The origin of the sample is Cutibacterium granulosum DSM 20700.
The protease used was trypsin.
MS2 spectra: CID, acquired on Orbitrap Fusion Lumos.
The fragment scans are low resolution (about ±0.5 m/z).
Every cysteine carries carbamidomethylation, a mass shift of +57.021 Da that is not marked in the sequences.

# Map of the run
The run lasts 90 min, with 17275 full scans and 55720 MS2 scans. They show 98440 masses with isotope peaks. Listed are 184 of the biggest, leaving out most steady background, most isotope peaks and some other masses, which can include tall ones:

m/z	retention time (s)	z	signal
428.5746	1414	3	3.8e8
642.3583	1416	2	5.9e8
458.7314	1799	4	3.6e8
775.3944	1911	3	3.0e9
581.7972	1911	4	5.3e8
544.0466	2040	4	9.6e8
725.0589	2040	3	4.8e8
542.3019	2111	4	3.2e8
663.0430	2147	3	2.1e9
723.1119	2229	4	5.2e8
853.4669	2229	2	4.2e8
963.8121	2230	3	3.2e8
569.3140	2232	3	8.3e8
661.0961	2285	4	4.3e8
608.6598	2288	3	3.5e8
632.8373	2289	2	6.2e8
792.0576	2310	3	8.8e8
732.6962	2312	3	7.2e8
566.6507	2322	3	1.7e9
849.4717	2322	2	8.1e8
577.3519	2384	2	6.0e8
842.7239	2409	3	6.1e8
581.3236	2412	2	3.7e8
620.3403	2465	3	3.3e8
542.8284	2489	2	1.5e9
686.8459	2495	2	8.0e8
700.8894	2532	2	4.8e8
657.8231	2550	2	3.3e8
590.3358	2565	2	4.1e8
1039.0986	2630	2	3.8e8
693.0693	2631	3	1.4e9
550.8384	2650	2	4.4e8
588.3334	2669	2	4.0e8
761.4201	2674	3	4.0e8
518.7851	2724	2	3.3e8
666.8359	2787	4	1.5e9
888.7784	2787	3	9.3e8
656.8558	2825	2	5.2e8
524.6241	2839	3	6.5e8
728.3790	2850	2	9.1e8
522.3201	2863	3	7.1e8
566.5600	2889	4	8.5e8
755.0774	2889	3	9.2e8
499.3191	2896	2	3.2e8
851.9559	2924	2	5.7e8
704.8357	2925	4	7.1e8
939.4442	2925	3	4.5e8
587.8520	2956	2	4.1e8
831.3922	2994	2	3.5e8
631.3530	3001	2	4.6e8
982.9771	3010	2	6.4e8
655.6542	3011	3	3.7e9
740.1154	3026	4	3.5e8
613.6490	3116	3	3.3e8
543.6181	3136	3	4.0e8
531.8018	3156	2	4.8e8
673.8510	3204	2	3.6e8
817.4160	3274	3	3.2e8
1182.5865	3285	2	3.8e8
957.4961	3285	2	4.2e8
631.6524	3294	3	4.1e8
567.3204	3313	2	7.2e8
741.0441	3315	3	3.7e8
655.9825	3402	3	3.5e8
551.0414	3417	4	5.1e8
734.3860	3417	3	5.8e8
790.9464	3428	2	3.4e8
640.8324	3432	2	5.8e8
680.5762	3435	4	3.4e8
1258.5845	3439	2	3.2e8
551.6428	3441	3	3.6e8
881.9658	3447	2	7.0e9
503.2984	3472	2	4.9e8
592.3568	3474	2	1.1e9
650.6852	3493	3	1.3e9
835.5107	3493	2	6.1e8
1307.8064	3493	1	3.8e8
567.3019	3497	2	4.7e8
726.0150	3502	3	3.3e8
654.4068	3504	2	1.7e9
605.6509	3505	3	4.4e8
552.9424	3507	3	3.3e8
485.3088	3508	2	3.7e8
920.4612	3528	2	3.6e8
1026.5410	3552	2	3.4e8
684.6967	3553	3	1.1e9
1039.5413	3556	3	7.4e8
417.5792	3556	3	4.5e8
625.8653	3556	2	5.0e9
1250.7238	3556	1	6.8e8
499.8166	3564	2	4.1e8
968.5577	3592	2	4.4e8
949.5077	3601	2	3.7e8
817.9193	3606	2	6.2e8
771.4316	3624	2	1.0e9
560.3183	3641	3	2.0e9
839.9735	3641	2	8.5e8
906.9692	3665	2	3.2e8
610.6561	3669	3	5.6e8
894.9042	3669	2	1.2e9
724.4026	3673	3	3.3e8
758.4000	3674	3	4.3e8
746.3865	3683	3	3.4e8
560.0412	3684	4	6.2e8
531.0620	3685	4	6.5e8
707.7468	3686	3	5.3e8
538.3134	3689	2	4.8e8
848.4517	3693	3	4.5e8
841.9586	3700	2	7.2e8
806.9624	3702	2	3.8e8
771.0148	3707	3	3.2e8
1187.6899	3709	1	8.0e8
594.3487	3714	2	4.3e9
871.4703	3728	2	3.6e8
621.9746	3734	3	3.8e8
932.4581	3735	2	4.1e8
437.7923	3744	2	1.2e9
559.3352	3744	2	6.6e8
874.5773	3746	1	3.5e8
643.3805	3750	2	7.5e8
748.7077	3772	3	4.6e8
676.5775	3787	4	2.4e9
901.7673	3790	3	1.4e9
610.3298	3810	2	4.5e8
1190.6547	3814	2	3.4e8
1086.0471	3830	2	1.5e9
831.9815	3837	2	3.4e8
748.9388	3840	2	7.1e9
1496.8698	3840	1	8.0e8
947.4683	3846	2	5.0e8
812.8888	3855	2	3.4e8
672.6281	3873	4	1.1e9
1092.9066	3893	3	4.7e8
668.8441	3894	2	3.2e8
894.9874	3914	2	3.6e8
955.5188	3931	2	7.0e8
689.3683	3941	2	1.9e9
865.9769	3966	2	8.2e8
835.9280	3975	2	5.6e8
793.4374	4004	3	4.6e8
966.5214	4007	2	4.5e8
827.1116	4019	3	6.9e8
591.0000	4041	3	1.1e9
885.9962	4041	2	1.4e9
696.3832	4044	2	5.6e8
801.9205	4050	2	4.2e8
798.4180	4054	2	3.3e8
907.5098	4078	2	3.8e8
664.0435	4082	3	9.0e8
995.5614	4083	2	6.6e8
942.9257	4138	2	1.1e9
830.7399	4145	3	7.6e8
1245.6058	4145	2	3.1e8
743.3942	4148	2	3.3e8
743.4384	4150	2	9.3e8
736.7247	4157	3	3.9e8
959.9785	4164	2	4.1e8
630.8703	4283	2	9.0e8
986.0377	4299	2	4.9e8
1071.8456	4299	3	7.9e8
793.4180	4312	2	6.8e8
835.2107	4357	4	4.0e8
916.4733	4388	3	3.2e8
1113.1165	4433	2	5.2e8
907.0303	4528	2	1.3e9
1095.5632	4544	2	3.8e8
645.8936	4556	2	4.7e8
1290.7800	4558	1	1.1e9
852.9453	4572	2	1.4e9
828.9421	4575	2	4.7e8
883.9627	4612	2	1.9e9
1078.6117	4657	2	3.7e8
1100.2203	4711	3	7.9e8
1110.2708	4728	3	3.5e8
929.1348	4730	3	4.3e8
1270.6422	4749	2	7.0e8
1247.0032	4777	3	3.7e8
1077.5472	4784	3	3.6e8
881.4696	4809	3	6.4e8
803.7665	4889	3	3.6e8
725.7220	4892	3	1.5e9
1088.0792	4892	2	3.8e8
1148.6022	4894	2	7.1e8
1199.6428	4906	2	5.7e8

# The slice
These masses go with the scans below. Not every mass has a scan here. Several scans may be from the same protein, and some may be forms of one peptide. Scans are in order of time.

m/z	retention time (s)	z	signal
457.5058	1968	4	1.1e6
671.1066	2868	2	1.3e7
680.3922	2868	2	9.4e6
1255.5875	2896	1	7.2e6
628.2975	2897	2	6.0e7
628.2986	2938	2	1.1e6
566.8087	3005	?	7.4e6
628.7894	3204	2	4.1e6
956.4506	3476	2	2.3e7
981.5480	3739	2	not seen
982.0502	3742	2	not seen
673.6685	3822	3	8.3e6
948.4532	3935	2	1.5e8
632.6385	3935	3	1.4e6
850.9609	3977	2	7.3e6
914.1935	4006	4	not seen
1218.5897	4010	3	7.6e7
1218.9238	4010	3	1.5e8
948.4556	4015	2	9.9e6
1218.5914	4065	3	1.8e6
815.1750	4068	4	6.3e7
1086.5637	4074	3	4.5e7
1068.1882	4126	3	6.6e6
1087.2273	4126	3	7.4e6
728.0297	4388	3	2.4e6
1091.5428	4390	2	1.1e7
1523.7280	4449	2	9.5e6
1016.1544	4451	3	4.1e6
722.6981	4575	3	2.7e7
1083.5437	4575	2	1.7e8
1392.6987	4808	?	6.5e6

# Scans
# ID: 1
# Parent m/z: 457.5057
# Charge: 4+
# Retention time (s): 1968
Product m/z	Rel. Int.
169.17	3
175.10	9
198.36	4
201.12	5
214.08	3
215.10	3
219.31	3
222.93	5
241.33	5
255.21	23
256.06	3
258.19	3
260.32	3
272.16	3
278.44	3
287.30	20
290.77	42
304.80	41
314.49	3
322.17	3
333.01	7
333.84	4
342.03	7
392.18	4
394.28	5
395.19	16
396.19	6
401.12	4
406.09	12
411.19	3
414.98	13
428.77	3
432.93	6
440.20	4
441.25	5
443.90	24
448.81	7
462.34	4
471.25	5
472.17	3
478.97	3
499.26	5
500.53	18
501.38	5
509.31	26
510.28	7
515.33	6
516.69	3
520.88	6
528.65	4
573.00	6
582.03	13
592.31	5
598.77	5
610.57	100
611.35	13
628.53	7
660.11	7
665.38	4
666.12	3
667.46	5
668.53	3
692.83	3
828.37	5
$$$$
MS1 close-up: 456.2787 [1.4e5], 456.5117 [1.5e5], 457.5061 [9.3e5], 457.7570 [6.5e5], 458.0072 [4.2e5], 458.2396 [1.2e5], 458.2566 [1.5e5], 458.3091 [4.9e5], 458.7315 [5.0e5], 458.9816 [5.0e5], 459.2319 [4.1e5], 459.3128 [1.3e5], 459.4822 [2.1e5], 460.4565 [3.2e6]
Peak annotations:
y1: 175.10
b4^2: 255.21
b2: 258.19
y4^2: 287.30
b5^2: 304.80
b3: 395.19
b7-H2O^2 or b7-NH3^2: 406.09
b7^2: 414.98
y7^2: 443.90
y8^2: 500.53
b4: 509.31
b4 M+1: 510.28
y9^2: 582.03
y10^2: 610.57
b6: 665.38
b7: 828.37
Suggested sequence: TRHNVGYLVVDELRR 99%
Source protein: Peptidyl-tRNA hydrolase (pth, U1GA73)

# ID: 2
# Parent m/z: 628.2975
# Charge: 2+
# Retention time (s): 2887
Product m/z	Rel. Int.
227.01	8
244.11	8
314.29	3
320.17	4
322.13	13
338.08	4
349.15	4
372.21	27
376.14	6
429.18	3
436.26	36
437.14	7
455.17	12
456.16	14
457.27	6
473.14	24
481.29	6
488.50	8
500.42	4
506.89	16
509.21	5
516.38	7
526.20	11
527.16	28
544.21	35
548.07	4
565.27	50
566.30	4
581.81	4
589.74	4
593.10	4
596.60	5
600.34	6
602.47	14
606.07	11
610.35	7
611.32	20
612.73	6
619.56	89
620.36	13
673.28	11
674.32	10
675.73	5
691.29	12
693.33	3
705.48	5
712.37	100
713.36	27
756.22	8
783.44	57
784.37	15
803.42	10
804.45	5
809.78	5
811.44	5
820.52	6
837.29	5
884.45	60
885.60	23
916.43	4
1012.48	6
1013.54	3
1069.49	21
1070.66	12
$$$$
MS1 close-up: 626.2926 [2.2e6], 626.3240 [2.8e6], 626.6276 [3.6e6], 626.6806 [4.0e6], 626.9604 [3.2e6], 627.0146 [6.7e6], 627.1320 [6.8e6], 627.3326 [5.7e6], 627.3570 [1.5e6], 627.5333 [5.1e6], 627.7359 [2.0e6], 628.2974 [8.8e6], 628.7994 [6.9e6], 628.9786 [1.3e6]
Peak annotations:
b2: 244.11
y2: 322.13
b3: 372.21
y3: 436.26
y3 M+1: 437.14
b4-H2O: 455.17
b4-NH3: 456.16
b4: 473.14
y8^2: 506.89
b5-H2O: 526.20
b5-NH3: 527.16
b5: 544.21
y4: 565.27
y4 M+1: 566.30
precursor-H2O^2: 619.56
b6-H2O: 673.28
b6: 691.29
y5: 712.37
y5 M+1: 713.36
y6: 783.44
y6 M+1: 784.37
b7-NH3: 803.42
b7-NH3 M+1: 804.45
y7: 884.45
y7 M+1: 885.60
b8-H2O: 916.43
y8: 1012.48
y8 M+1: 1013.54
y9: 1069.49
y9 M+1: 1070.66
Suggested sequence: WGQTAFENFR 99%
Source protein: Aconitate hydratase (acnA, U1GJL3)

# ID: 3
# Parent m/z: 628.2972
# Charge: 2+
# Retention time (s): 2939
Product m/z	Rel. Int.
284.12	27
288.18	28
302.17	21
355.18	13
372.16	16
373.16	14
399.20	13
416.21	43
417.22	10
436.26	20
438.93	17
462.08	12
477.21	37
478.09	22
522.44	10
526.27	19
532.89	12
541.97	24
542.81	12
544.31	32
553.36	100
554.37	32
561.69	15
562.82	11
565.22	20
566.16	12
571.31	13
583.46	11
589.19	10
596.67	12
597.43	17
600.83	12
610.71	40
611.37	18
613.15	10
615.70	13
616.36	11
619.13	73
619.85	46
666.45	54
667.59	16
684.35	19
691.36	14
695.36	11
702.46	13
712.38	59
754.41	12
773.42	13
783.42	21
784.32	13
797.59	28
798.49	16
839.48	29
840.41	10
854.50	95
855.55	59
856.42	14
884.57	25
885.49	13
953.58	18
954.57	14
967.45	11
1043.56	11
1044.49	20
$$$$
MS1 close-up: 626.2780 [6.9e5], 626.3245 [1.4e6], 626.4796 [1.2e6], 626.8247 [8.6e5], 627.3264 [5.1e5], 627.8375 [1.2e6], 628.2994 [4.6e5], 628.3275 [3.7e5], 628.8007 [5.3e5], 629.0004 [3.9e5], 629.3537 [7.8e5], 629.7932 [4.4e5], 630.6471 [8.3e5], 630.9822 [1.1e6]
Same precursor as scan 2. Recurring here: that scan's b3, b5, b6, y3, y4, y5, y6 and y7.
Peak annotations:
b3-NH3: 355.18
b3: 372.16
y3: 436.26
b5-H2O: 526.27
b5: 544.31
y4: 565.22
precursor-H2O^2: 619.13
b6: 691.36
y5-NH3: 695.36
y5: 712.38
y6: 783.42
y6 M+1: 784.32
y7: 884.57
y7 M+1: 885.49
Suggested sequence: WGQTAFENFR 99%
Source protein: Aconitate hydratase (acnA, U1GJL3)

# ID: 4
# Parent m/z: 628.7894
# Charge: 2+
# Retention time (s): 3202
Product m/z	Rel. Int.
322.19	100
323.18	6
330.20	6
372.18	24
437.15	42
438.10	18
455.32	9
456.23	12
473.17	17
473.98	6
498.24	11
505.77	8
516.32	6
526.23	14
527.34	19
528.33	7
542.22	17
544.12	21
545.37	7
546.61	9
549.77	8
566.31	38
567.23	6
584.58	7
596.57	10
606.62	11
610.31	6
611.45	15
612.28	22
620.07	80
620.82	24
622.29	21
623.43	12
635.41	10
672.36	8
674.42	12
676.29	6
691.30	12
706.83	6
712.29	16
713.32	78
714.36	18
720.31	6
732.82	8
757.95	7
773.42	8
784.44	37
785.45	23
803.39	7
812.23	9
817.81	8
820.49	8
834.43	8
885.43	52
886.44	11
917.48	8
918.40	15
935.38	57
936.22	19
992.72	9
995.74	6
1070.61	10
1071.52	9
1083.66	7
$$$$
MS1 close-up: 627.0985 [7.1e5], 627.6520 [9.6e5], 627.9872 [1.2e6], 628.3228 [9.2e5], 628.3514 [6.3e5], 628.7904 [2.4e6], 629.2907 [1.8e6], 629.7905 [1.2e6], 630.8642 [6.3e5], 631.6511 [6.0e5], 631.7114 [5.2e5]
Relative to scan 2, this peptide measures about 0.98 Da heavier. Shared peaks include that scan's b3, b4, b5, b6 and y2.
Peak annotations:
y2: 322.19
b3: 372.18
y3: 437.15
b4-NH3: 456.23
b4: 473.17
b4 M+1: 473.98
a5: 516.32
b5-H2O: 526.23
b5: 544.12
y4: 566.31
y4 M+1: 567.23
precursor-H2O^2: 620.07
b6: 691.30
y5: 713.32
y5 M+1: 714.36
y6: 784.44
y6 M+1: 785.45
b7-NH3: 803.39
b7: 820.49
y7: 885.43
y7 M+1: 886.44
b8-H2O: 917.48
b8-NH3: 918.40
b8: 935.38
b8 M+1: 936.22
y9: 1070.61
y9 M+1: 1071.52
Suggested sequence: WGQTAFEN(+0.98)FR 99%
Source protein: Aconitate hydratase (acnA, U1GJL3)

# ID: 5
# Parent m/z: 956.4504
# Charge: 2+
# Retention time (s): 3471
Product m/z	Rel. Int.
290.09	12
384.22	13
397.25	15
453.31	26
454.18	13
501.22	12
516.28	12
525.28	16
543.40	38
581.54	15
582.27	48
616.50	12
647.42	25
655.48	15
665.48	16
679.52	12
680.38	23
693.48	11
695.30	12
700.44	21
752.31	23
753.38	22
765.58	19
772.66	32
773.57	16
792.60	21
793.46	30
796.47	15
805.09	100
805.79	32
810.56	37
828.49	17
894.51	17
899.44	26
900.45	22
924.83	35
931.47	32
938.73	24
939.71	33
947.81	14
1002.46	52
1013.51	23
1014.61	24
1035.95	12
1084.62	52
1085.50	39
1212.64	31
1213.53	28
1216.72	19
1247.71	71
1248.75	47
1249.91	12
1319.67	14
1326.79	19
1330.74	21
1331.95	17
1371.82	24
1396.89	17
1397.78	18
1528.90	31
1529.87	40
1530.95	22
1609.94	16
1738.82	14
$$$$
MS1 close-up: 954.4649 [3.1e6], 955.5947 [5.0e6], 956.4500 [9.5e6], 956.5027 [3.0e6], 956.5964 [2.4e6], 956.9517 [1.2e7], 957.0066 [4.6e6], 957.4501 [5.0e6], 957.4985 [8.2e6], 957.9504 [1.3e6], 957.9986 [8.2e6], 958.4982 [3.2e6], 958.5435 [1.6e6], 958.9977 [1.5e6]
Peak annotations:
y2: 290.09
b4-NH3: 384.22
y3: 453.31
b5: 516.28
y4: 582.27
y5: 695.30
b7: 700.44
y6: 752.31
y14^2: 805.09
b8-H2O: 810.56
b8: 828.49
y7: 899.44
precursor-H2O^2: 947.81
y8: 1013.51
y9: 1084.62
y9 M+1: 1085.50
y10: 1212.64
y10 M+1: 1213.53
b13: 1330.74
Suggested sequence: FGVPDALQANM(+15.99)GIEYDR 99%
Source protein: Aconitate hydratase (acnA, U1GJL3)

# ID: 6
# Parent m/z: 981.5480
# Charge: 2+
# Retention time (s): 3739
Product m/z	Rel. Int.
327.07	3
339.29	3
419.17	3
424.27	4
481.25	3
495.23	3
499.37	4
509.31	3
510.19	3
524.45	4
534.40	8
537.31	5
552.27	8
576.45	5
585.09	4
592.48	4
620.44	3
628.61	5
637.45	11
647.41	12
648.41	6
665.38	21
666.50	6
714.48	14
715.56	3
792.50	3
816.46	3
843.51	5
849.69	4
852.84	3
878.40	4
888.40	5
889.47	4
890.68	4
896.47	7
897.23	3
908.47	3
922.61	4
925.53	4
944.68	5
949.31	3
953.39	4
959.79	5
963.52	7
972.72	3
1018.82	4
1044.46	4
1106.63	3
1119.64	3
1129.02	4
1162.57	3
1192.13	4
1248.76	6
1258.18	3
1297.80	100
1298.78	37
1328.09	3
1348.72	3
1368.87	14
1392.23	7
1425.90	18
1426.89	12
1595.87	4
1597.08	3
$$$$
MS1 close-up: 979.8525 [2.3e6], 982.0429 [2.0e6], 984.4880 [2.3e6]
Peak annotations:
a4: 339.29
y3: 419.17
b5: 424.27
a6: 509.31
b6: 537.31
b7-H2O: 576.45
a8: 637.45
b8-H2O: 647.41
b8-H2O M+1: 648.41
b8: 665.38
b8 M+1: 666.50
y6: 714.48
y6 M+1: 715.56
y7: 843.51
b11: 890.68
y8: 944.68
precursor-H2O^2: 972.72
b12: 1018.82
b13: 1119.64
b14: 1248.76
y12: 1297.80
y12 M+1: 1298.78
y13: 1368.87
y14: 1425.90
y16: 1595.87
Suggested sequence: IGPVGLGAPGAQTEPVVLMR 99%
Source protein: Peptidyl-tRNA hydrolase (pth, U1GA73)

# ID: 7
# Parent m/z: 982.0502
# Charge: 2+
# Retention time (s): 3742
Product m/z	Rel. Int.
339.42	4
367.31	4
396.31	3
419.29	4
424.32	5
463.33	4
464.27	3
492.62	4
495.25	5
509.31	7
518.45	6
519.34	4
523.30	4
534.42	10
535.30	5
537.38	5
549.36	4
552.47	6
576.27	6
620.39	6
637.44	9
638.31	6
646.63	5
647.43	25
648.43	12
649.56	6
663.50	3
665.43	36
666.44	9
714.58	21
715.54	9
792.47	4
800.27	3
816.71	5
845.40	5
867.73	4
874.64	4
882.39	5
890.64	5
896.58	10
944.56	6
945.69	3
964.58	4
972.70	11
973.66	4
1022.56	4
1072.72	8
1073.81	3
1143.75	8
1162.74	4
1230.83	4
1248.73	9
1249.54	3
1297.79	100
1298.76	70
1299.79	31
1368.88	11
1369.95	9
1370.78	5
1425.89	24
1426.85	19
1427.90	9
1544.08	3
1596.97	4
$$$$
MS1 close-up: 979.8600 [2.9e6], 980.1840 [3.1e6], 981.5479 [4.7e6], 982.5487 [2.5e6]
Peak annotations:
a4: 339.42
b4: 367.31
a5: 396.31
y3: 419.29
b5: 424.32
y4: 518.45
b6: 537.38
a8: 637.44
b8-H2O: 647.43
b8-H2O M+1: 648.43
b8: 665.43
b8 M+1: 666.44
y6: 714.58
y6 M+1: 715.54
b11: 890.64
y18^2: 896.58
y8: 944.56
y8 M+1: 945.69
precursor-H2O^2: 972.70
y9: 1072.72
y9 M+1: 1073.81
y10: 1143.75
b14-H2O: 1230.83
b14: 1248.73
b14 M+1: 1249.54
y12: 1297.79
y12 M+1: 1298.76
y13: 1368.88
y13 M+1: 1369.95
y14: 1425.89
b17: 1544.08
Suggested sequence: IGPVGLGAPGAQTEPVVLMR selected as M+1 99%
Source protein: Peptidyl-tRNA hydrolase (pth, U1GA73)

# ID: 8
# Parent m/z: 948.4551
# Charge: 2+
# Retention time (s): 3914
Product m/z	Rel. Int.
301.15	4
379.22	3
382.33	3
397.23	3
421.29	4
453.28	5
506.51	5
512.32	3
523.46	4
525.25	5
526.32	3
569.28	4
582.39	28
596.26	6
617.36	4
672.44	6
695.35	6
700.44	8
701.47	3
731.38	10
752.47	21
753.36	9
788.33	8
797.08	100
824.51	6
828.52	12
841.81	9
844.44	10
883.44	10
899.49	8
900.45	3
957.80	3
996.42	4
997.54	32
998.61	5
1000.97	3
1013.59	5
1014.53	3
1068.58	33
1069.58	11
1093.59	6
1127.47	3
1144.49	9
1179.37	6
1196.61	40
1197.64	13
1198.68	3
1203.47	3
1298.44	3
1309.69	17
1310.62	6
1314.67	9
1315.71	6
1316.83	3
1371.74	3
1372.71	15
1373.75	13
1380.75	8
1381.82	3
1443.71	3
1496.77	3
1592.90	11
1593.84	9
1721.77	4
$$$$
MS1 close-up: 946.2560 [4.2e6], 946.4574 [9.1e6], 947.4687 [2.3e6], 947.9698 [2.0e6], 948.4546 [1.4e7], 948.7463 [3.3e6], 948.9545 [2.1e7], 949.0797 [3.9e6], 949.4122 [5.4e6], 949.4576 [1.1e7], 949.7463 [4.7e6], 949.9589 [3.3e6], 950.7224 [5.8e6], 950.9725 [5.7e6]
Relative to scan 5, the neutral mass is about 15.99 Da lighter. Recurring here: scan 5's b7, b8, y3, y4, y5 and y6. Shifted by that mass: scan 5's b13 to 1314.67, y7 to 883.44, y8 to 997.54, y9 to 1068.58, y10 to 1196.61.
Peak annotations:
y3: 453.28
b6-H2O: 569.28
y4: 582.39
a7: 672.44
y5: 695.35
b7: 700.44
b7 M+1: 701.47
y6: 752.47
y6 M+1: 753.36
y14^2: 797.08
b8: 828.52
y7: 883.44
b9: 899.49
b9 M+1: 900.45
y8: 997.54
y8 M+1: 998.61
b10: 1013.59
b10 M+1: 1014.53
y9: 1068.58
y9 M+1: 1069.58
b11: 1144.49
y10: 1196.61
y10 M+1: 1197.64
y11: 1309.69
y11 M+1: 1310.62
b13: 1314.67
b13 M+1: 1315.71
y12: 1380.75
y12 M+1: 1381.82
b14: 1443.71
y14: 1592.90
y14 M+1: 1593.84
b16: 1721.77
Suggested sequence: FGVPDALQANMGIEYDR 99%
Source protein: Aconitate hydratase (acnA, U1GJL3)

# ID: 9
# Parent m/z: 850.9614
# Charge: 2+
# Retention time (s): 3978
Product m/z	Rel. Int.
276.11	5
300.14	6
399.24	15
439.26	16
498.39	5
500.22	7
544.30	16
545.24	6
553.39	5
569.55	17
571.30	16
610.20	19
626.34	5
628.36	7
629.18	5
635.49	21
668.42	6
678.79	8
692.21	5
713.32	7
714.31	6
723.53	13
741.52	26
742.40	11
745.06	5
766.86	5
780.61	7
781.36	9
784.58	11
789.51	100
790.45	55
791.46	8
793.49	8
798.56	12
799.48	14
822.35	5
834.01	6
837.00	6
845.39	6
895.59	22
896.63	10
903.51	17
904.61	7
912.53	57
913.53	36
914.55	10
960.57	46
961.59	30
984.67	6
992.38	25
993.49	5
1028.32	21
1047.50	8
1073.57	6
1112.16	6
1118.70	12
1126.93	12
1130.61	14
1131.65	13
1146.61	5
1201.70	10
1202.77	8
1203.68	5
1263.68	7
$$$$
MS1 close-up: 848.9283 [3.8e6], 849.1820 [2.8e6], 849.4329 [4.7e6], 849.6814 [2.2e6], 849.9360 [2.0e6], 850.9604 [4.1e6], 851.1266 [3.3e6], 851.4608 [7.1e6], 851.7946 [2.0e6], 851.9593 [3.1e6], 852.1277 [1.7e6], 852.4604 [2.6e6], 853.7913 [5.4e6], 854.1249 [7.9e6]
Peak annotations:
y2: 276.11
y3: 439.26
b4: 500.22
b5-H2O: 553.39
b5: 571.30
b6: 628.36
y5: 635.49
b7-H2O: 723.53
b7: 741.52
b7 M+1: 742.40
b8-H2O: 780.61
y7: 789.51
y7 M+1: 790.45
b8: 798.56
b9-NH3: 895.59
b9-NH3 M+1: 896.63
y8: 903.51
y8 M+1: 904.61
b9: 912.53
b9 M+1: 913.53
y9: 960.57
y9 M+1: 961.59
y10: 1073.57
y11: 1130.61
b12-NH3: 1146.61
y12: 1201.70
y12 M+1: 1202.77
Suggested sequence: SWLIAGLGNPGPVYTR 99%
Source protein: Peptidyl-tRNA hydrolase (pth, U1GA73)

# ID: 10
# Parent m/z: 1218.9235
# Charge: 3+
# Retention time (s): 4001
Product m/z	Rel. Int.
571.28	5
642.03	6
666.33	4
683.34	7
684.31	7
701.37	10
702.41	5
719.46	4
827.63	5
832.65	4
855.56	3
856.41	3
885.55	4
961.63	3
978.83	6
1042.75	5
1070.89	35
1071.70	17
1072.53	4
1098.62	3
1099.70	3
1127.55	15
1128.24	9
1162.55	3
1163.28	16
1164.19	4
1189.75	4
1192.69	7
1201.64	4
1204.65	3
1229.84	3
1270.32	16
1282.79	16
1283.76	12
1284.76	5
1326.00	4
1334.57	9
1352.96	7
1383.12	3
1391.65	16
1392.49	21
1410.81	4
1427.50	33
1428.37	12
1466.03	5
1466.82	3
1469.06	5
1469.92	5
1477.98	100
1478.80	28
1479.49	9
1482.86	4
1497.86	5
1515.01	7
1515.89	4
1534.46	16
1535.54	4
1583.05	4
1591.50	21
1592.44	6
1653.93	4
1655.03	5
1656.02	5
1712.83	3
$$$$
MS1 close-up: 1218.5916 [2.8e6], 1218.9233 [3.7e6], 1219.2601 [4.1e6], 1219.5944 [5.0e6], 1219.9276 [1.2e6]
Peak annotations:
b6-NH3: 571.28
y11^2: 642.03
b7-H2O: 683.34
b7: 701.37
y6: 719.46
y7: 832.65
b9-H2O: 855.56
b9-NH3: 856.41
y16^2: 885.55
y8: 961.63
y17^2: 978.83
y18^2: 1042.75
y19^2: 1070.89
y20^2: 1127.55
y21^2: 1163.28
b12: 1229.84
y23^2 or b25-H2O^2: 1270.32
y11: 1282.79
y11 M+1: 1283.76
y24^2: 1334.57
y25^2: 1391.65
y26^2: 1427.50
y27^2: 1477.98
y13: 1482.86
b15-NH3: 1497.86
b15: 1515.01
b15 M+1: 1515.89
y28^2: 1534.46
y29^2: 1591.50
y15: 1655.03
y15 M+1: 1656.02
y32^2: 1712.83
Suggested sequence: TEDGANITADQITALGQWDATAQ(+0.98)PSHEIQFTPAR 55% / TEDGANITADQITALGQ(+0.98)WDATAQPSHEIQFTPAR 25%
The fragments leave the site open.
Source protein: Aconitate hydratase (acnA, U1GJL3), if the peptide is right

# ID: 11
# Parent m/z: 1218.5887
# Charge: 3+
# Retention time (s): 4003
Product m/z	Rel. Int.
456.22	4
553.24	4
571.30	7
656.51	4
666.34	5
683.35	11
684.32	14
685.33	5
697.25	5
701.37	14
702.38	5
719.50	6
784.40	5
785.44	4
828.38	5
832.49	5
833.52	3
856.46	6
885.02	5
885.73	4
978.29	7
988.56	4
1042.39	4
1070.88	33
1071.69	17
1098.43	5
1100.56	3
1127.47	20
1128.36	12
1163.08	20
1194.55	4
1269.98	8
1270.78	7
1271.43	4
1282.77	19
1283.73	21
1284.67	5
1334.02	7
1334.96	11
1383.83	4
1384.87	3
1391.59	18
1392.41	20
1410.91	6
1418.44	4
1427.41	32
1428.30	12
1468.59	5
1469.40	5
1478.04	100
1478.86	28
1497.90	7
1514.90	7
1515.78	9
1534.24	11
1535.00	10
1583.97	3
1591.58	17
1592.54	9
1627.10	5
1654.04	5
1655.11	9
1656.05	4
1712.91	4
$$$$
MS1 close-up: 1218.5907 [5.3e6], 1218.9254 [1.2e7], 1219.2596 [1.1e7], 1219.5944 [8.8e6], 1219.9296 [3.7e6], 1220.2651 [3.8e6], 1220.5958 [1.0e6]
Peak annotations:
b5-H2O: 456.22
b7-H2O: 683.35
b7-NH3: 684.32
b7-NH3 M+1: 685.33
b7 or y6-H2O: 701.37
y6: 719.50
b8-H2O: 784.40
y7: 832.49
y7 M+1: 833.52
b9-NH3: 856.46
y16^2: 885.02
y17^2: 978.29
b10: 988.56
y19^2: 1070.88
y20^2: 1127.47
y23^2 or b25-H2O^2: 1269.98
y11: 1282.77
y24^2: 1334.02
y25^2: 1391.59
y12: 1410.91
b15: 1514.90
y28^2: 1534.24
y31^2: 1655.11
Suggested sequence: TEDGANITADQITALGQWDATAQPSHEIQFTPAR 99%
Source protein: Aconitate hydratase (acnA, U1GJL3)

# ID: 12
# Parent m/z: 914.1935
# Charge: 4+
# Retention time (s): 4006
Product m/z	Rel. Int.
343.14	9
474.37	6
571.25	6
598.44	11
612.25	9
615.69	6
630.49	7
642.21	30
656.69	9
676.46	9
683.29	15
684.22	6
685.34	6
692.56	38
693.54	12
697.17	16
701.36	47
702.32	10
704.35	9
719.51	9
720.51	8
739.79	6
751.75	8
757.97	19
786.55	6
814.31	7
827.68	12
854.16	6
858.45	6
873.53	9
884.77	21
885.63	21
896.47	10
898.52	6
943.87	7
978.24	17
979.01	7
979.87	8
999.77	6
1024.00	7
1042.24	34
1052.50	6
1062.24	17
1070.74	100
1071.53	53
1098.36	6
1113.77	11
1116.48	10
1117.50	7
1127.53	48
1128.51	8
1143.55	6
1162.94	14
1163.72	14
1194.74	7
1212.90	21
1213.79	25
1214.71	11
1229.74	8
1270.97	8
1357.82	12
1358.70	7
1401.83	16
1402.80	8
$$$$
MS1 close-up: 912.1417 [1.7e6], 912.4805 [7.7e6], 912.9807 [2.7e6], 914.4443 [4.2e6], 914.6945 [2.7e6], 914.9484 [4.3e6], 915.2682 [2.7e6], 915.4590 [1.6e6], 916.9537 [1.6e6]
Same neutral mass as scan 11, at another charge and at about the same time. Shared peaks include scan 11's y6, y17^2, y19^2 and y20^2.
Peak annotations:
y3: 343.14
b5: 474.37
b6-NH3: 571.25
b7-H2O: 683.29
b7: 701.36
b7 M+1: 702.32
y6: 719.51
b15^2: 757.97
y15^2: 827.68
b9: 873.53
y17^2: 978.24
y18^2: 1042.24
y19^2: 1070.74
b22-H2O^2: 1113.77
b11: 1116.48
b11 M+1: 1117.50
y20^2: 1127.53
y21^2: 1162.94
b12: 1229.74
b14: 1401.83
b14 M+1: 1402.80
Suggested sequence: TEDGANITADQITALGQWDATAQPSHEIQFTPAR 90%
Source protein: Aconitate hydratase (acnA, U1GJL3)

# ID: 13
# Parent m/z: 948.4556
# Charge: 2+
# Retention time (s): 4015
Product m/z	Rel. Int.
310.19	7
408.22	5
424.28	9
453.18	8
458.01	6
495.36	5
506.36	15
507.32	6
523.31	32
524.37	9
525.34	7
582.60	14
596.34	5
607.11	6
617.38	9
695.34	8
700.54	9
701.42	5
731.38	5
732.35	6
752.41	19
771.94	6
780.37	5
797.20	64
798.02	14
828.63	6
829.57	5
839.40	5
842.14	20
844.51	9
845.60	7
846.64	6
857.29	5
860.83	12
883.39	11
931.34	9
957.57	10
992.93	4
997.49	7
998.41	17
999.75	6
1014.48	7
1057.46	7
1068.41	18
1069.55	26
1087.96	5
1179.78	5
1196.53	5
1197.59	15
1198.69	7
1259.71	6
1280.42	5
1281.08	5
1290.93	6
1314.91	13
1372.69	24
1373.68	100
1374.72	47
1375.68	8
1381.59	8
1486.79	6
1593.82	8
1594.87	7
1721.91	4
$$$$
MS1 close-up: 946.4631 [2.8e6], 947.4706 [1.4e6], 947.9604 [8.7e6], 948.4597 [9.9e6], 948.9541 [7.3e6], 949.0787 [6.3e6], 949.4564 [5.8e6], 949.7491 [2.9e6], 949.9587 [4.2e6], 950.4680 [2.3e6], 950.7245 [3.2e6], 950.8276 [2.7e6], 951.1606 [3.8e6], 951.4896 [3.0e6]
Same precursor as scan 8, but 2 min later. Recurring here: scan 8's y4, y5, y6, y7, y8, y9, y10 and y14^2.
Peak annotations:
y3: 453.18
y4: 582.60
y5: 695.34
b7: 700.54
b7 M+1: 701.42
y6: 752.41
y14^2: 797.20
b8: 828.63
y7: 883.39
y8: 997.49
y9: 1068.41
y10: 1196.53
b13: 1314.91
b16: 1721.91
Suggested sequence: FGVPDALQANMGIEYDR 99%
Source protein: Aconitate hydratase (acnA, U1GJL3)

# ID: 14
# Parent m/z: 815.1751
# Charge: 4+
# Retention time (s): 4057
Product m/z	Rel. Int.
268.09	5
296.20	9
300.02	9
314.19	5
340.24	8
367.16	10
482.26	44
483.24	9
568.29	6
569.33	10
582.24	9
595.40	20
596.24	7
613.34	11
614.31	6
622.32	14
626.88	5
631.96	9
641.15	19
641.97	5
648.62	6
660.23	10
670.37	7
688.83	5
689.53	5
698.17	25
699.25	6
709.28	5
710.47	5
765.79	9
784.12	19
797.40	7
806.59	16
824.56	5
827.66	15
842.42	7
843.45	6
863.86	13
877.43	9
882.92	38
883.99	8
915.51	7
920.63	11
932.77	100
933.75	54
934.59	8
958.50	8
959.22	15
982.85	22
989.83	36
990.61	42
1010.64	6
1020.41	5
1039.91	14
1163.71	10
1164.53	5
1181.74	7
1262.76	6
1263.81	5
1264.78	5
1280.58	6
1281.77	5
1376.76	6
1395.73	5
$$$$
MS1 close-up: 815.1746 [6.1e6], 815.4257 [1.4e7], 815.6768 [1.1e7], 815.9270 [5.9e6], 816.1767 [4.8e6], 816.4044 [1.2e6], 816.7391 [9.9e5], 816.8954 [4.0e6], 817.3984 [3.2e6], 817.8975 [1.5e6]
Peak annotations:
b3-H2O: 296.20
b3: 314.19
b4-H2O: 367.16
b5-H2O: 482.26
b5-H2O M+1: 483.24
y5-H2O: 569.33
b6-H2O: 595.40
b6-H2O M+1: 596.24
b6: 613.34
b6 M+1: 614.31
y17^3: 622.32
b13^2: 641.15
y18^3: 660.23
b7: 670.37
b14^2: 698.17
b8-H2O: 709.28
y14^2: 784.12
y15^2: 827.66
b9: 842.42
y24^3: 863.86
y25^3: 882.92
y17^2: 932.77
y18^2: 989.83
b12-H2O: 1163.71
b12: 1181.74
b13-H2O: 1262.76
b13-H2O M+1: 1263.81
b13: 1280.58
b13 M+1: 1281.77
Suggested sequence: EAIADLGGDPNKVNPLSPAEMVIDHSVIVEK 90%
Source protein: Aconitate hydratase (acnA, U1GJL3)

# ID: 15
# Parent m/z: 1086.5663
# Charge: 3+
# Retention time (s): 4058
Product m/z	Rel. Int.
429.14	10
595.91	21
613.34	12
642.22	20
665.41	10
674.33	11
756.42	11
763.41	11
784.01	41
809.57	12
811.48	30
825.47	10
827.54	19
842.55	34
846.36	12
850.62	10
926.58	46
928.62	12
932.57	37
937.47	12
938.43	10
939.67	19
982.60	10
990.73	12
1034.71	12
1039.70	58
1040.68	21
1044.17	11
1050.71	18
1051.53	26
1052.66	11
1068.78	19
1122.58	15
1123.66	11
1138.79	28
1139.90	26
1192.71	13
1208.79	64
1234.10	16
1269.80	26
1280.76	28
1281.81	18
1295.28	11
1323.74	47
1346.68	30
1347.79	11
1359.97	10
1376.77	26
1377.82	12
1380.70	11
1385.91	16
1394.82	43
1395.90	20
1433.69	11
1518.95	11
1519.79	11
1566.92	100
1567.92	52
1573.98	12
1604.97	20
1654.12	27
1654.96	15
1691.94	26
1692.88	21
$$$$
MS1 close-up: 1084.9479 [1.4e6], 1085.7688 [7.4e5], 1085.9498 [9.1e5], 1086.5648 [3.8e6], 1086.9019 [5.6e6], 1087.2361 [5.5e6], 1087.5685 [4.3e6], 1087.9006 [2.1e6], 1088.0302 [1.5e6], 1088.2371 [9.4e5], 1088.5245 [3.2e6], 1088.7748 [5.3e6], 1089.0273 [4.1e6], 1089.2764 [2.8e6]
Same neutral mass as scan 14, in a different charge state and at about the same time. The peaks in common include scan 14's b6, b9, b13, y14^2, y15^2 and y17^2.
Peak annotations:
b6: 613.34
y14^2: 784.01
y7: 811.48
y15^2: 827.54
b9: 842.55
y8: 926.58
y17^2: 932.57
b10: 939.67
y28^3: 982.60
y9: 1039.70
y9 M+1: 1040.68
y10: 1138.79
y22^2: 1208.79
y11: 1269.80
b13: 1280.76
b13 M+1: 1281.81
b14-H2O or b27-H2O^2: 1376.77
b27^2: 1385.91
b14: 1394.82
b14 M+1: 1395.90
y14: 1566.92
y14 M+1: 1567.92
b16: 1604.97
b17: 1691.94
b17 M+1: 1692.88
Suggested sequence: EAIADLGGDPNKVNPLSPAEMVIDHSVIVEK 90%
Source protein: Aconitate hydratase (acnA, U1GJL3)

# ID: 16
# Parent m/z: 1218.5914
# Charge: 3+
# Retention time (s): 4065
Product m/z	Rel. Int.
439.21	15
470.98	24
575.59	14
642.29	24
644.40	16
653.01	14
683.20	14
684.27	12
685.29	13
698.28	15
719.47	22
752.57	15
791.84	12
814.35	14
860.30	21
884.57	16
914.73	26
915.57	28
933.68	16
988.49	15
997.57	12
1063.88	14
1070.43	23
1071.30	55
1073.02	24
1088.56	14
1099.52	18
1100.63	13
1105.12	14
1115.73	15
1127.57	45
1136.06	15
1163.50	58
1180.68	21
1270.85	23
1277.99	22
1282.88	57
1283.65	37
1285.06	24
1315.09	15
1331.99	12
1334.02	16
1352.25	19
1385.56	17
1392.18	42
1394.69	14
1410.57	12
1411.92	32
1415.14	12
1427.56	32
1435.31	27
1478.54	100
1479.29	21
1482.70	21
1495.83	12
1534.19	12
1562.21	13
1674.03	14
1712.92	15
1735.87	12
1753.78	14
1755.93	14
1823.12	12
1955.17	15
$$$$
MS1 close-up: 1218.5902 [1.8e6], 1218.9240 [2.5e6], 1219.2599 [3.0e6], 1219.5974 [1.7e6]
The same precursor as scan 11. Shared peaks include scan 11's b10, y6, y11, y12, y19^2, y24^2 and y28^2.
Peak annotations:
b7-H2O: 683.20
y6: 719.47
b10: 988.49
y19^2: 1070.43
a11: 1088.56
b11-NH3: 1099.52
b11-NH3 M+1: 1100.63
y11: 1282.88
y24^2: 1334.02
y12: 1410.57
b27^2: 1411.92
y28^2: 1534.19
Suggested sequence: TEDGANITADQITALGQWDATAQPSHEIQFTPAR 90%
Source protein: Aconitate hydratase (acnA, U1GJL3)

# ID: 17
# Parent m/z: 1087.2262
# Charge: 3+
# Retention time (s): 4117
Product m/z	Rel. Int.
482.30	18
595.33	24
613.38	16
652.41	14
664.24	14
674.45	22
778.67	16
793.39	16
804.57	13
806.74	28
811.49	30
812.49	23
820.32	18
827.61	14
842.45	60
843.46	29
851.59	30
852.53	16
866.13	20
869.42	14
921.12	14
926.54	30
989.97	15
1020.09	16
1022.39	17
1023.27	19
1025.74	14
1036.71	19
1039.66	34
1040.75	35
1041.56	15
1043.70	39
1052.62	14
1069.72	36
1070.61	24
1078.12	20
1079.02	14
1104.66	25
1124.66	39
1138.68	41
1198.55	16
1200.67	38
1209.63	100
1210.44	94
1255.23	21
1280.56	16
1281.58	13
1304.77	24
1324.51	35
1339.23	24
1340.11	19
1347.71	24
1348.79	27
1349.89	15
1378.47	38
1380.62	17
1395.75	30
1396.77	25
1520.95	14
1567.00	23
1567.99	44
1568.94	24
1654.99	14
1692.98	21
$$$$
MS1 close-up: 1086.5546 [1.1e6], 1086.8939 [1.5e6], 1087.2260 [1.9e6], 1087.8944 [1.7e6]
Peak annotations:
b5-H2O: 482.30
b6-H2O: 595.33
b6: 613.38
b7-H2O: 652.41
y6: 674.45
y7: 811.49
y15^2: 827.61
b9: 842.45
b9 M+1: 843.46
y26^3: 921.12
y8: 926.54
y18^2: 989.97
y9: 1039.66
b21-H2O^2: 1052.62
y10: 1138.68
y22-H2O^2: 1200.67
y22^2: 1209.63
y25^2: 1324.51
y14: 1567.00
Suggested sequence: EAIADLGGDPN(+0.98)KVN(+0.98)PLSPAEMVIDHSVIVEK 40% / EAIADLGGDPNKVN(+0.98)PLSPAEMVIDHSVIVEK selected as M+1 30% / EAIADLGGDPN(+0.98)KVNPLSPAEMVIDHSVIVEK selected as M+1 15%
Either deamidation, or the instrument picked a heavier isotope.
Source protein: Aconitate hydratase (acnA, U1GJL3)

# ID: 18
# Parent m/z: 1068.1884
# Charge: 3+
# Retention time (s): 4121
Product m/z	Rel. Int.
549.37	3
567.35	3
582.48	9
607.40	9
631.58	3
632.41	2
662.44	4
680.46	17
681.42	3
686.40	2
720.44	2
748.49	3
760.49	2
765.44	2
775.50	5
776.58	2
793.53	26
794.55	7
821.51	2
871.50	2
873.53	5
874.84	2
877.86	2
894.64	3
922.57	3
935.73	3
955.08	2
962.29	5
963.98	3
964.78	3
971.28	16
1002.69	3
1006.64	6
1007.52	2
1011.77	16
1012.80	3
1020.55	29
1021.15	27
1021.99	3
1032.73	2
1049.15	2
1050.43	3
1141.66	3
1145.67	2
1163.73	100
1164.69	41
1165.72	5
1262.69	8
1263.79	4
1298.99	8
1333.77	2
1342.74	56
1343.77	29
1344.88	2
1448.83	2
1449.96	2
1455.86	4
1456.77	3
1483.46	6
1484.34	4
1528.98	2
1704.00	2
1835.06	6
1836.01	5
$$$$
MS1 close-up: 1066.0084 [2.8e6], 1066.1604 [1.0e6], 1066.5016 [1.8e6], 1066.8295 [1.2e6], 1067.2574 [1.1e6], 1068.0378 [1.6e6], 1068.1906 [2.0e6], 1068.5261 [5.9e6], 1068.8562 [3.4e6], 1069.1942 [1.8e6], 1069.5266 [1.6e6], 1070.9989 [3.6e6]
Peak annotations:
y11^2: 582.48
y5: 607.40
b6: 686.40
y6: 720.44
b8: 871.50
b15^2: 877.86
y8: 922.57
b16^2: 935.73
b17^2: 971.28
b18-H2O^2: 1011.77
b18^2: 1020.55
y11: 1163.73
y11 M+1: 1164.69
y12: 1262.69
y12 M+1: 1263.79
b24^2: 1298.99
y13: 1333.77
y14: 1448.83
y14 M+1: 1449.96
Suggested sequence: RSLDVDGQSYEIYDIDAVPGSSDLPYSLK 90%
Source protein: Aconitate hydratase (acnA, U1GJL3)

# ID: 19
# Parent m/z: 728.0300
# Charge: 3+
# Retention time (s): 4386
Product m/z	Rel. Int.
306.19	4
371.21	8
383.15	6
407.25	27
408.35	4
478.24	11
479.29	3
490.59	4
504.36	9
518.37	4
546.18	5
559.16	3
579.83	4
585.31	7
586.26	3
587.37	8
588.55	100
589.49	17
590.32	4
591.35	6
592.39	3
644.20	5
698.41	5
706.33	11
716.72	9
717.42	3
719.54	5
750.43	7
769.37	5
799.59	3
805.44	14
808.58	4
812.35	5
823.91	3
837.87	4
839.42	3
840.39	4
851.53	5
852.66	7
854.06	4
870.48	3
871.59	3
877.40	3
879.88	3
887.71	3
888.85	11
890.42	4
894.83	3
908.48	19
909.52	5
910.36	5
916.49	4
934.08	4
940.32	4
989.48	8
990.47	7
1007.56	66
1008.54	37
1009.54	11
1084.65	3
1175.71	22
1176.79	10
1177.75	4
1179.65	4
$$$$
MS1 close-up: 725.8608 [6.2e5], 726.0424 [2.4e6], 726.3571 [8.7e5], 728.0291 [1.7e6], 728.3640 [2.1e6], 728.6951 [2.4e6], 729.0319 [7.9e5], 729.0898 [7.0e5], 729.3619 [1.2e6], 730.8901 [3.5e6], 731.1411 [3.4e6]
Peak annotations:
y2: 306.19
y3: 407.25
y3 M+1: 408.35
y4: 478.24
y4 M+1: 479.29
b9^2: 504.36
b5-H2O: 585.31
y10^2: 588.55
y5: 591.35
y5 M+1: 592.39
y6: 706.33
y13^2: 716.72
b6: 750.43
y7: 805.44
b7: 851.53
b16^2: 888.85
b8-H2O: 890.42
b8: 908.48
b8 M+1: 909.52
b9-H2O: 989.48
b9: 1007.56
b9 M+1: 1008.54
y10: 1175.71
y10 M+1: 1176.79
Suggested sequence: VIM(+15.99)QDFTGVPCIVDLATMR 99%
Source protein: Aconitate hydratase (acnA, U1GJL3)

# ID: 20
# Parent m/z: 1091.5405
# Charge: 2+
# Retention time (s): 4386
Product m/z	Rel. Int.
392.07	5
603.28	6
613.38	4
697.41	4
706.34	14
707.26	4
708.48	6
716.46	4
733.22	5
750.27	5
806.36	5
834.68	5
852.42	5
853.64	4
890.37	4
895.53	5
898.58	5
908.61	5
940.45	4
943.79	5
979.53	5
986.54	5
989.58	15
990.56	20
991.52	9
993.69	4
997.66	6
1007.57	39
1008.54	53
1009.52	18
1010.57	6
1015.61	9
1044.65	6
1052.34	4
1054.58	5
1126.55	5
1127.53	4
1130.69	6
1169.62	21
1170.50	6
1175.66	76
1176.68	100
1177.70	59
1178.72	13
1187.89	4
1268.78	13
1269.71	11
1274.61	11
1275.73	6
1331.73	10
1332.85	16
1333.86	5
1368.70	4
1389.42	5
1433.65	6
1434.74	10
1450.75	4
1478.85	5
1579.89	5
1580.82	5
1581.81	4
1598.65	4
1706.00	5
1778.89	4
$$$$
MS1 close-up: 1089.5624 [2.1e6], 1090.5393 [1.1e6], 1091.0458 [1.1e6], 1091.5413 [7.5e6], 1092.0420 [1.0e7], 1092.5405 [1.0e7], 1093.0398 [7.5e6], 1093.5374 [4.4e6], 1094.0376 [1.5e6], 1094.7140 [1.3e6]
Same neutral mass as scan 19, in a different charge state and at about the same time. Recurring here: that scan's b6, b9, y6 and y10.
Peak annotations:
b5: 603.28
y6: 706.34
y6 M+1: 707.26
b6-NH3: 733.22
b6: 750.27
b8-H2O: 890.37
a9: 979.53
b9-H2O: 989.58
b9-NH3: 990.56
b9-NH3 M+1: 991.52
b9: 1007.57
y10: 1175.66
y11: 1274.61
y11 M+1: 1275.73
y12: 1331.73
y14: 1579.89
y14 M+1: 1580.82
Suggested sequence: VIM(+15.99)QDFTGVPCIVDLATMR 90%
Source protein: Aconitate hydratase (acnA, U1GJL3)

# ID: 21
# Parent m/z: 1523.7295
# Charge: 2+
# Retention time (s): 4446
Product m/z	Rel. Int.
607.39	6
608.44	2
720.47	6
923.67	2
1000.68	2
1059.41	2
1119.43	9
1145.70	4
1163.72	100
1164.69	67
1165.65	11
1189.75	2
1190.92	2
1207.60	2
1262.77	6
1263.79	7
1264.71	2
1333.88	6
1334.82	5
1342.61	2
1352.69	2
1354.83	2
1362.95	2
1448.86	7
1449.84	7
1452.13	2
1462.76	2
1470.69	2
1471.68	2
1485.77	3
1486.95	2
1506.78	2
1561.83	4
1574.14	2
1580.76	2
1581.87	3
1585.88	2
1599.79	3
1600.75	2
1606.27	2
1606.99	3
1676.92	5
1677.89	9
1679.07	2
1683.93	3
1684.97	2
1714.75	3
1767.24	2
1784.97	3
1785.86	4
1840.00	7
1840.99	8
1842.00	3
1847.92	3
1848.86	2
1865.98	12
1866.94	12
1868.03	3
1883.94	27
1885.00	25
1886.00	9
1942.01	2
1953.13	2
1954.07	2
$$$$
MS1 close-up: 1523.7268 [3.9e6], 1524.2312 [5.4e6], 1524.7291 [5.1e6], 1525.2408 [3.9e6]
Against scan 18, this peptide measures about 156.10 Da lighter. Recurring here: scan 18's y5, y6, y11, y12, y13 and y14.
Peak annotations:
y5: 607.39
y5 M+1: 608.44
y6: 720.47
y11-H2O: 1145.70
y11: 1163.72
y11 M+1: 1164.69
b11: 1207.60
y12: 1262.77
y13: 1333.88
y13 M+1: 1334.82
b12-H2O: 1352.69
y14: 1448.86
y14 M+1: 1449.84
b13: 1485.77
b13 M+1: 1486.95
y15: 1561.83
b14-H2O: 1580.76
b14-NH3: 1581.87
y16: 1676.92
b16: 1784.97
b16 M+1: 1785.86
y17: 1840.00
y17 M+1: 1840.99
b17-H2O: 1865.98
b17: 1883.94
b17 M+1: 1885.00
y18: 1953.13
y18 M+1: 1954.07
Suggested sequence: SLDVDGQSYEIYDIDAVPGSSDLPYSLK 90%
Source protein: Aconitate hydratase (acnA, U1GJL3)

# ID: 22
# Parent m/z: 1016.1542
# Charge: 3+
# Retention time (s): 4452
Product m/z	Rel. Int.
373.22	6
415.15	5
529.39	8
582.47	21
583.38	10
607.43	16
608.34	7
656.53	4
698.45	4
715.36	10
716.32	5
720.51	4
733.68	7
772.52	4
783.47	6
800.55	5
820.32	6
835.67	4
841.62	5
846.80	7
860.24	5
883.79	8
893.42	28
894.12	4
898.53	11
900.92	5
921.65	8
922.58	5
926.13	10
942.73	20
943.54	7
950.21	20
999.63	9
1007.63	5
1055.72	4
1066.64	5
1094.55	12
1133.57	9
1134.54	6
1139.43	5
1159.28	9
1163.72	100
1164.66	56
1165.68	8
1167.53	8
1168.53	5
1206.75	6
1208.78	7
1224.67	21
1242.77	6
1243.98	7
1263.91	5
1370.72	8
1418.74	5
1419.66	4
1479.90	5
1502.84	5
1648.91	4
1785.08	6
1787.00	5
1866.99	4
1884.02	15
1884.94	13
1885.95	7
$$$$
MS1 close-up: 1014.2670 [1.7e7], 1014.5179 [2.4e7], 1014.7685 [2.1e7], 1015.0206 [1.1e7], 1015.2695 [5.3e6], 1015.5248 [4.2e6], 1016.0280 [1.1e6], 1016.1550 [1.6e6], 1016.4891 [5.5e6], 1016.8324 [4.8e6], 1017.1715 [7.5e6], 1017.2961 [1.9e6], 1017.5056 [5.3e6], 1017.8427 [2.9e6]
Same neutral mass as scan 21, in a different charge state and at about the same time. Recurring here: that scan's b17, y5, y6 and y11.
Peak annotations:
y11^2: 582.47
y5: 607.43
y5 M+1: 608.34
b7-NH3: 698.45
b7: 715.36
b7 M+1: 716.32
y6: 720.51
y15-H2O^2: 772.52
y7: 835.67
b17^2: 942.73
y10: 1066.64
b10: 1094.55
y11: 1163.72
y11 M+1: 1164.66
b12: 1370.72
b17-NH3: 1866.99
b17: 1884.02
b17 M+1: 1884.94
Suggested sequence: SLDVDGQSYEIYDIDAVPGSSDLPYSLK 90%
Source protein: Aconitate hydratase (acnA, U1GJL3)

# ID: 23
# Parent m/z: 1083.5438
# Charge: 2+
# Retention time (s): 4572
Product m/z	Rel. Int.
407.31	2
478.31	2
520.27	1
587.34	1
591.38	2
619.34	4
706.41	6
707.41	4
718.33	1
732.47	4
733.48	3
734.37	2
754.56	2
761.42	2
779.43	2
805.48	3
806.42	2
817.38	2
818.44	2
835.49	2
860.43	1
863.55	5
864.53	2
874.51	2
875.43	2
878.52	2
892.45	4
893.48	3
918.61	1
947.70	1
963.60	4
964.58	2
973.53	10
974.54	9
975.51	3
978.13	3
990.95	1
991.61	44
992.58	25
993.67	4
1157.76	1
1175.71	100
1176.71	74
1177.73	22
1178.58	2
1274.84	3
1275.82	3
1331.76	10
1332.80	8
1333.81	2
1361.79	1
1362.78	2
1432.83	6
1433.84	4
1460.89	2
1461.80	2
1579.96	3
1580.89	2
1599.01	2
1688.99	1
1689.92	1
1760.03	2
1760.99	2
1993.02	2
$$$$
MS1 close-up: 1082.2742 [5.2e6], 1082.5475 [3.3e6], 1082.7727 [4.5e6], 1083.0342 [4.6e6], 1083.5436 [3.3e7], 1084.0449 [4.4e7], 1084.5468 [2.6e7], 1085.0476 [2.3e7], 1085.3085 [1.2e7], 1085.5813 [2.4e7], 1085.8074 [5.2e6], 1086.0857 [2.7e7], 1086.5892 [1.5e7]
Compared with scan 20, this peptide measures about 15.99 Da lighter. The peaks in common include scan 20's y10, y11, y12 and y14. Shifted by that mass: that scan's b5 to 587.34, b9 to 991.61.
Peak annotations:
y3: 407.31
y4: 478.31
b5: 587.34
y5: 591.38
y7: 805.48
y7 M+1: 806.42
b7-H2O: 817.38
b7: 835.49
b8-H2O: 874.51
b8: 892.45
y8: 918.61
a9: 963.60
b9-H2O: 973.53
b9: 991.61
b9 M+1: 992.58
y10: 1175.71
y10 M+1: 1176.71
y11: 1274.84
y11 M+1: 1275.82
y12: 1331.76
y12 M+1: 1332.80
b13: 1460.89
b13 M+1: 1461.80
y14: 1579.96
y14 M+1: 1580.89
Suggested sequence: VIMQDFTGVPCIVDLATMR 99%
Source protein: Aconitate hydratase (acnA, U1GJL3)

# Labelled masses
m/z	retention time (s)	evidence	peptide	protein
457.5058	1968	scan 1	TRHNVGYLVVDELRR	pth
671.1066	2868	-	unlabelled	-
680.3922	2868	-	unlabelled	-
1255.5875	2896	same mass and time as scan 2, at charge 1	WGQTAFENFR	acnA
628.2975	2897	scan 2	WGQTAFENFR	acnA
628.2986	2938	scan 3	WGQTAFENFR	acnA
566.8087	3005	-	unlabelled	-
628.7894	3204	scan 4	WGQTAFEN(+0.98)FR	acnA
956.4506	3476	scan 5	FGVPDALQANM(+15.99)GIEYDR	acnA
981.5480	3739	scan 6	IGPVGLGAPGAQTEPVVLMR	pth
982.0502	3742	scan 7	IGPVGLGAPGAQTEPVVLMR selected as M+1	pth
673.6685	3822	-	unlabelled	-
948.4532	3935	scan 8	FGVPDALQANMGIEYDR	acnA
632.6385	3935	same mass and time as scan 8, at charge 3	FGVPDALQANMGIEYDR	acnA
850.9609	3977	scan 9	SWLIAGLGNPGPVYTR	pth
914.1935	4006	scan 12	TEDGANITADQITALGQWDATAQPSHEIQFTPAR	acnA
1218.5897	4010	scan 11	TEDGANITADQITALGQWDATAQPSHEIQFTPAR	acnA
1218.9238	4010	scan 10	TEDGANITADQITALGQWDATAQ(+0.98)PSHEIQFTPAR (uncertain)	acnA, if the peptide is right
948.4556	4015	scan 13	FGVPDALQANMGIEYDR	acnA
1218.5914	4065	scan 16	TEDGANITADQITALGQWDATAQPSHEIQFTPAR	acnA
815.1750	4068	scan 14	EAIADLGGDPNKVNPLSPAEMVIDHSVIVEK	acnA
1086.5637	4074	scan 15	EAIADLGGDPNKVNPLSPAEMVIDHSVIVEK	acnA
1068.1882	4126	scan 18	RSLDVDGQSYEIYDIDAVPGSSDLPYSLK	acnA
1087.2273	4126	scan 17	EAIADLGGDPN(+0.98)KVN(+0.98)PLSPAEMVIDHSVIVEK (uncertain)	acnA
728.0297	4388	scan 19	VIM(+15.99)QDFTGVPCIVDLATMR	acnA
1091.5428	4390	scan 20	VIM(+15.99)QDFTGVPCIVDLATMR	acnA
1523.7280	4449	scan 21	SLDVDGQSYEIYDIDAVPGSSDLPYSLK	acnA
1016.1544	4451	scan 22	SLDVDGQSYEIYDIDAVPGSSDLPYSLK	acnA
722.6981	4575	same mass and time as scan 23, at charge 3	VIMQDFTGVPCIVDLATMR	acnA
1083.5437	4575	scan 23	VIMQDFTGVPCIVDLATMR	acnA
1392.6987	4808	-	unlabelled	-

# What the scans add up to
- Scans 1, 6, 7 and 9: 3 peptides of Peptidyl-tRNA hydrolase (pth, U1GA73). These scans cover residues 2-32 and 53-72 of its 198 residues.
- Scans 2, 3, 4, 5, 8, 11, 12, 13, 14, 15, 16, 17, 18, 19, 20, 21, 22 and 23: 7 peptides of Aconitate hydratase (acnA, U1GJL3). These scans cover residues 10-38, 47-147 and 157-166 of its 888 residues. Scan 10 may belong here too.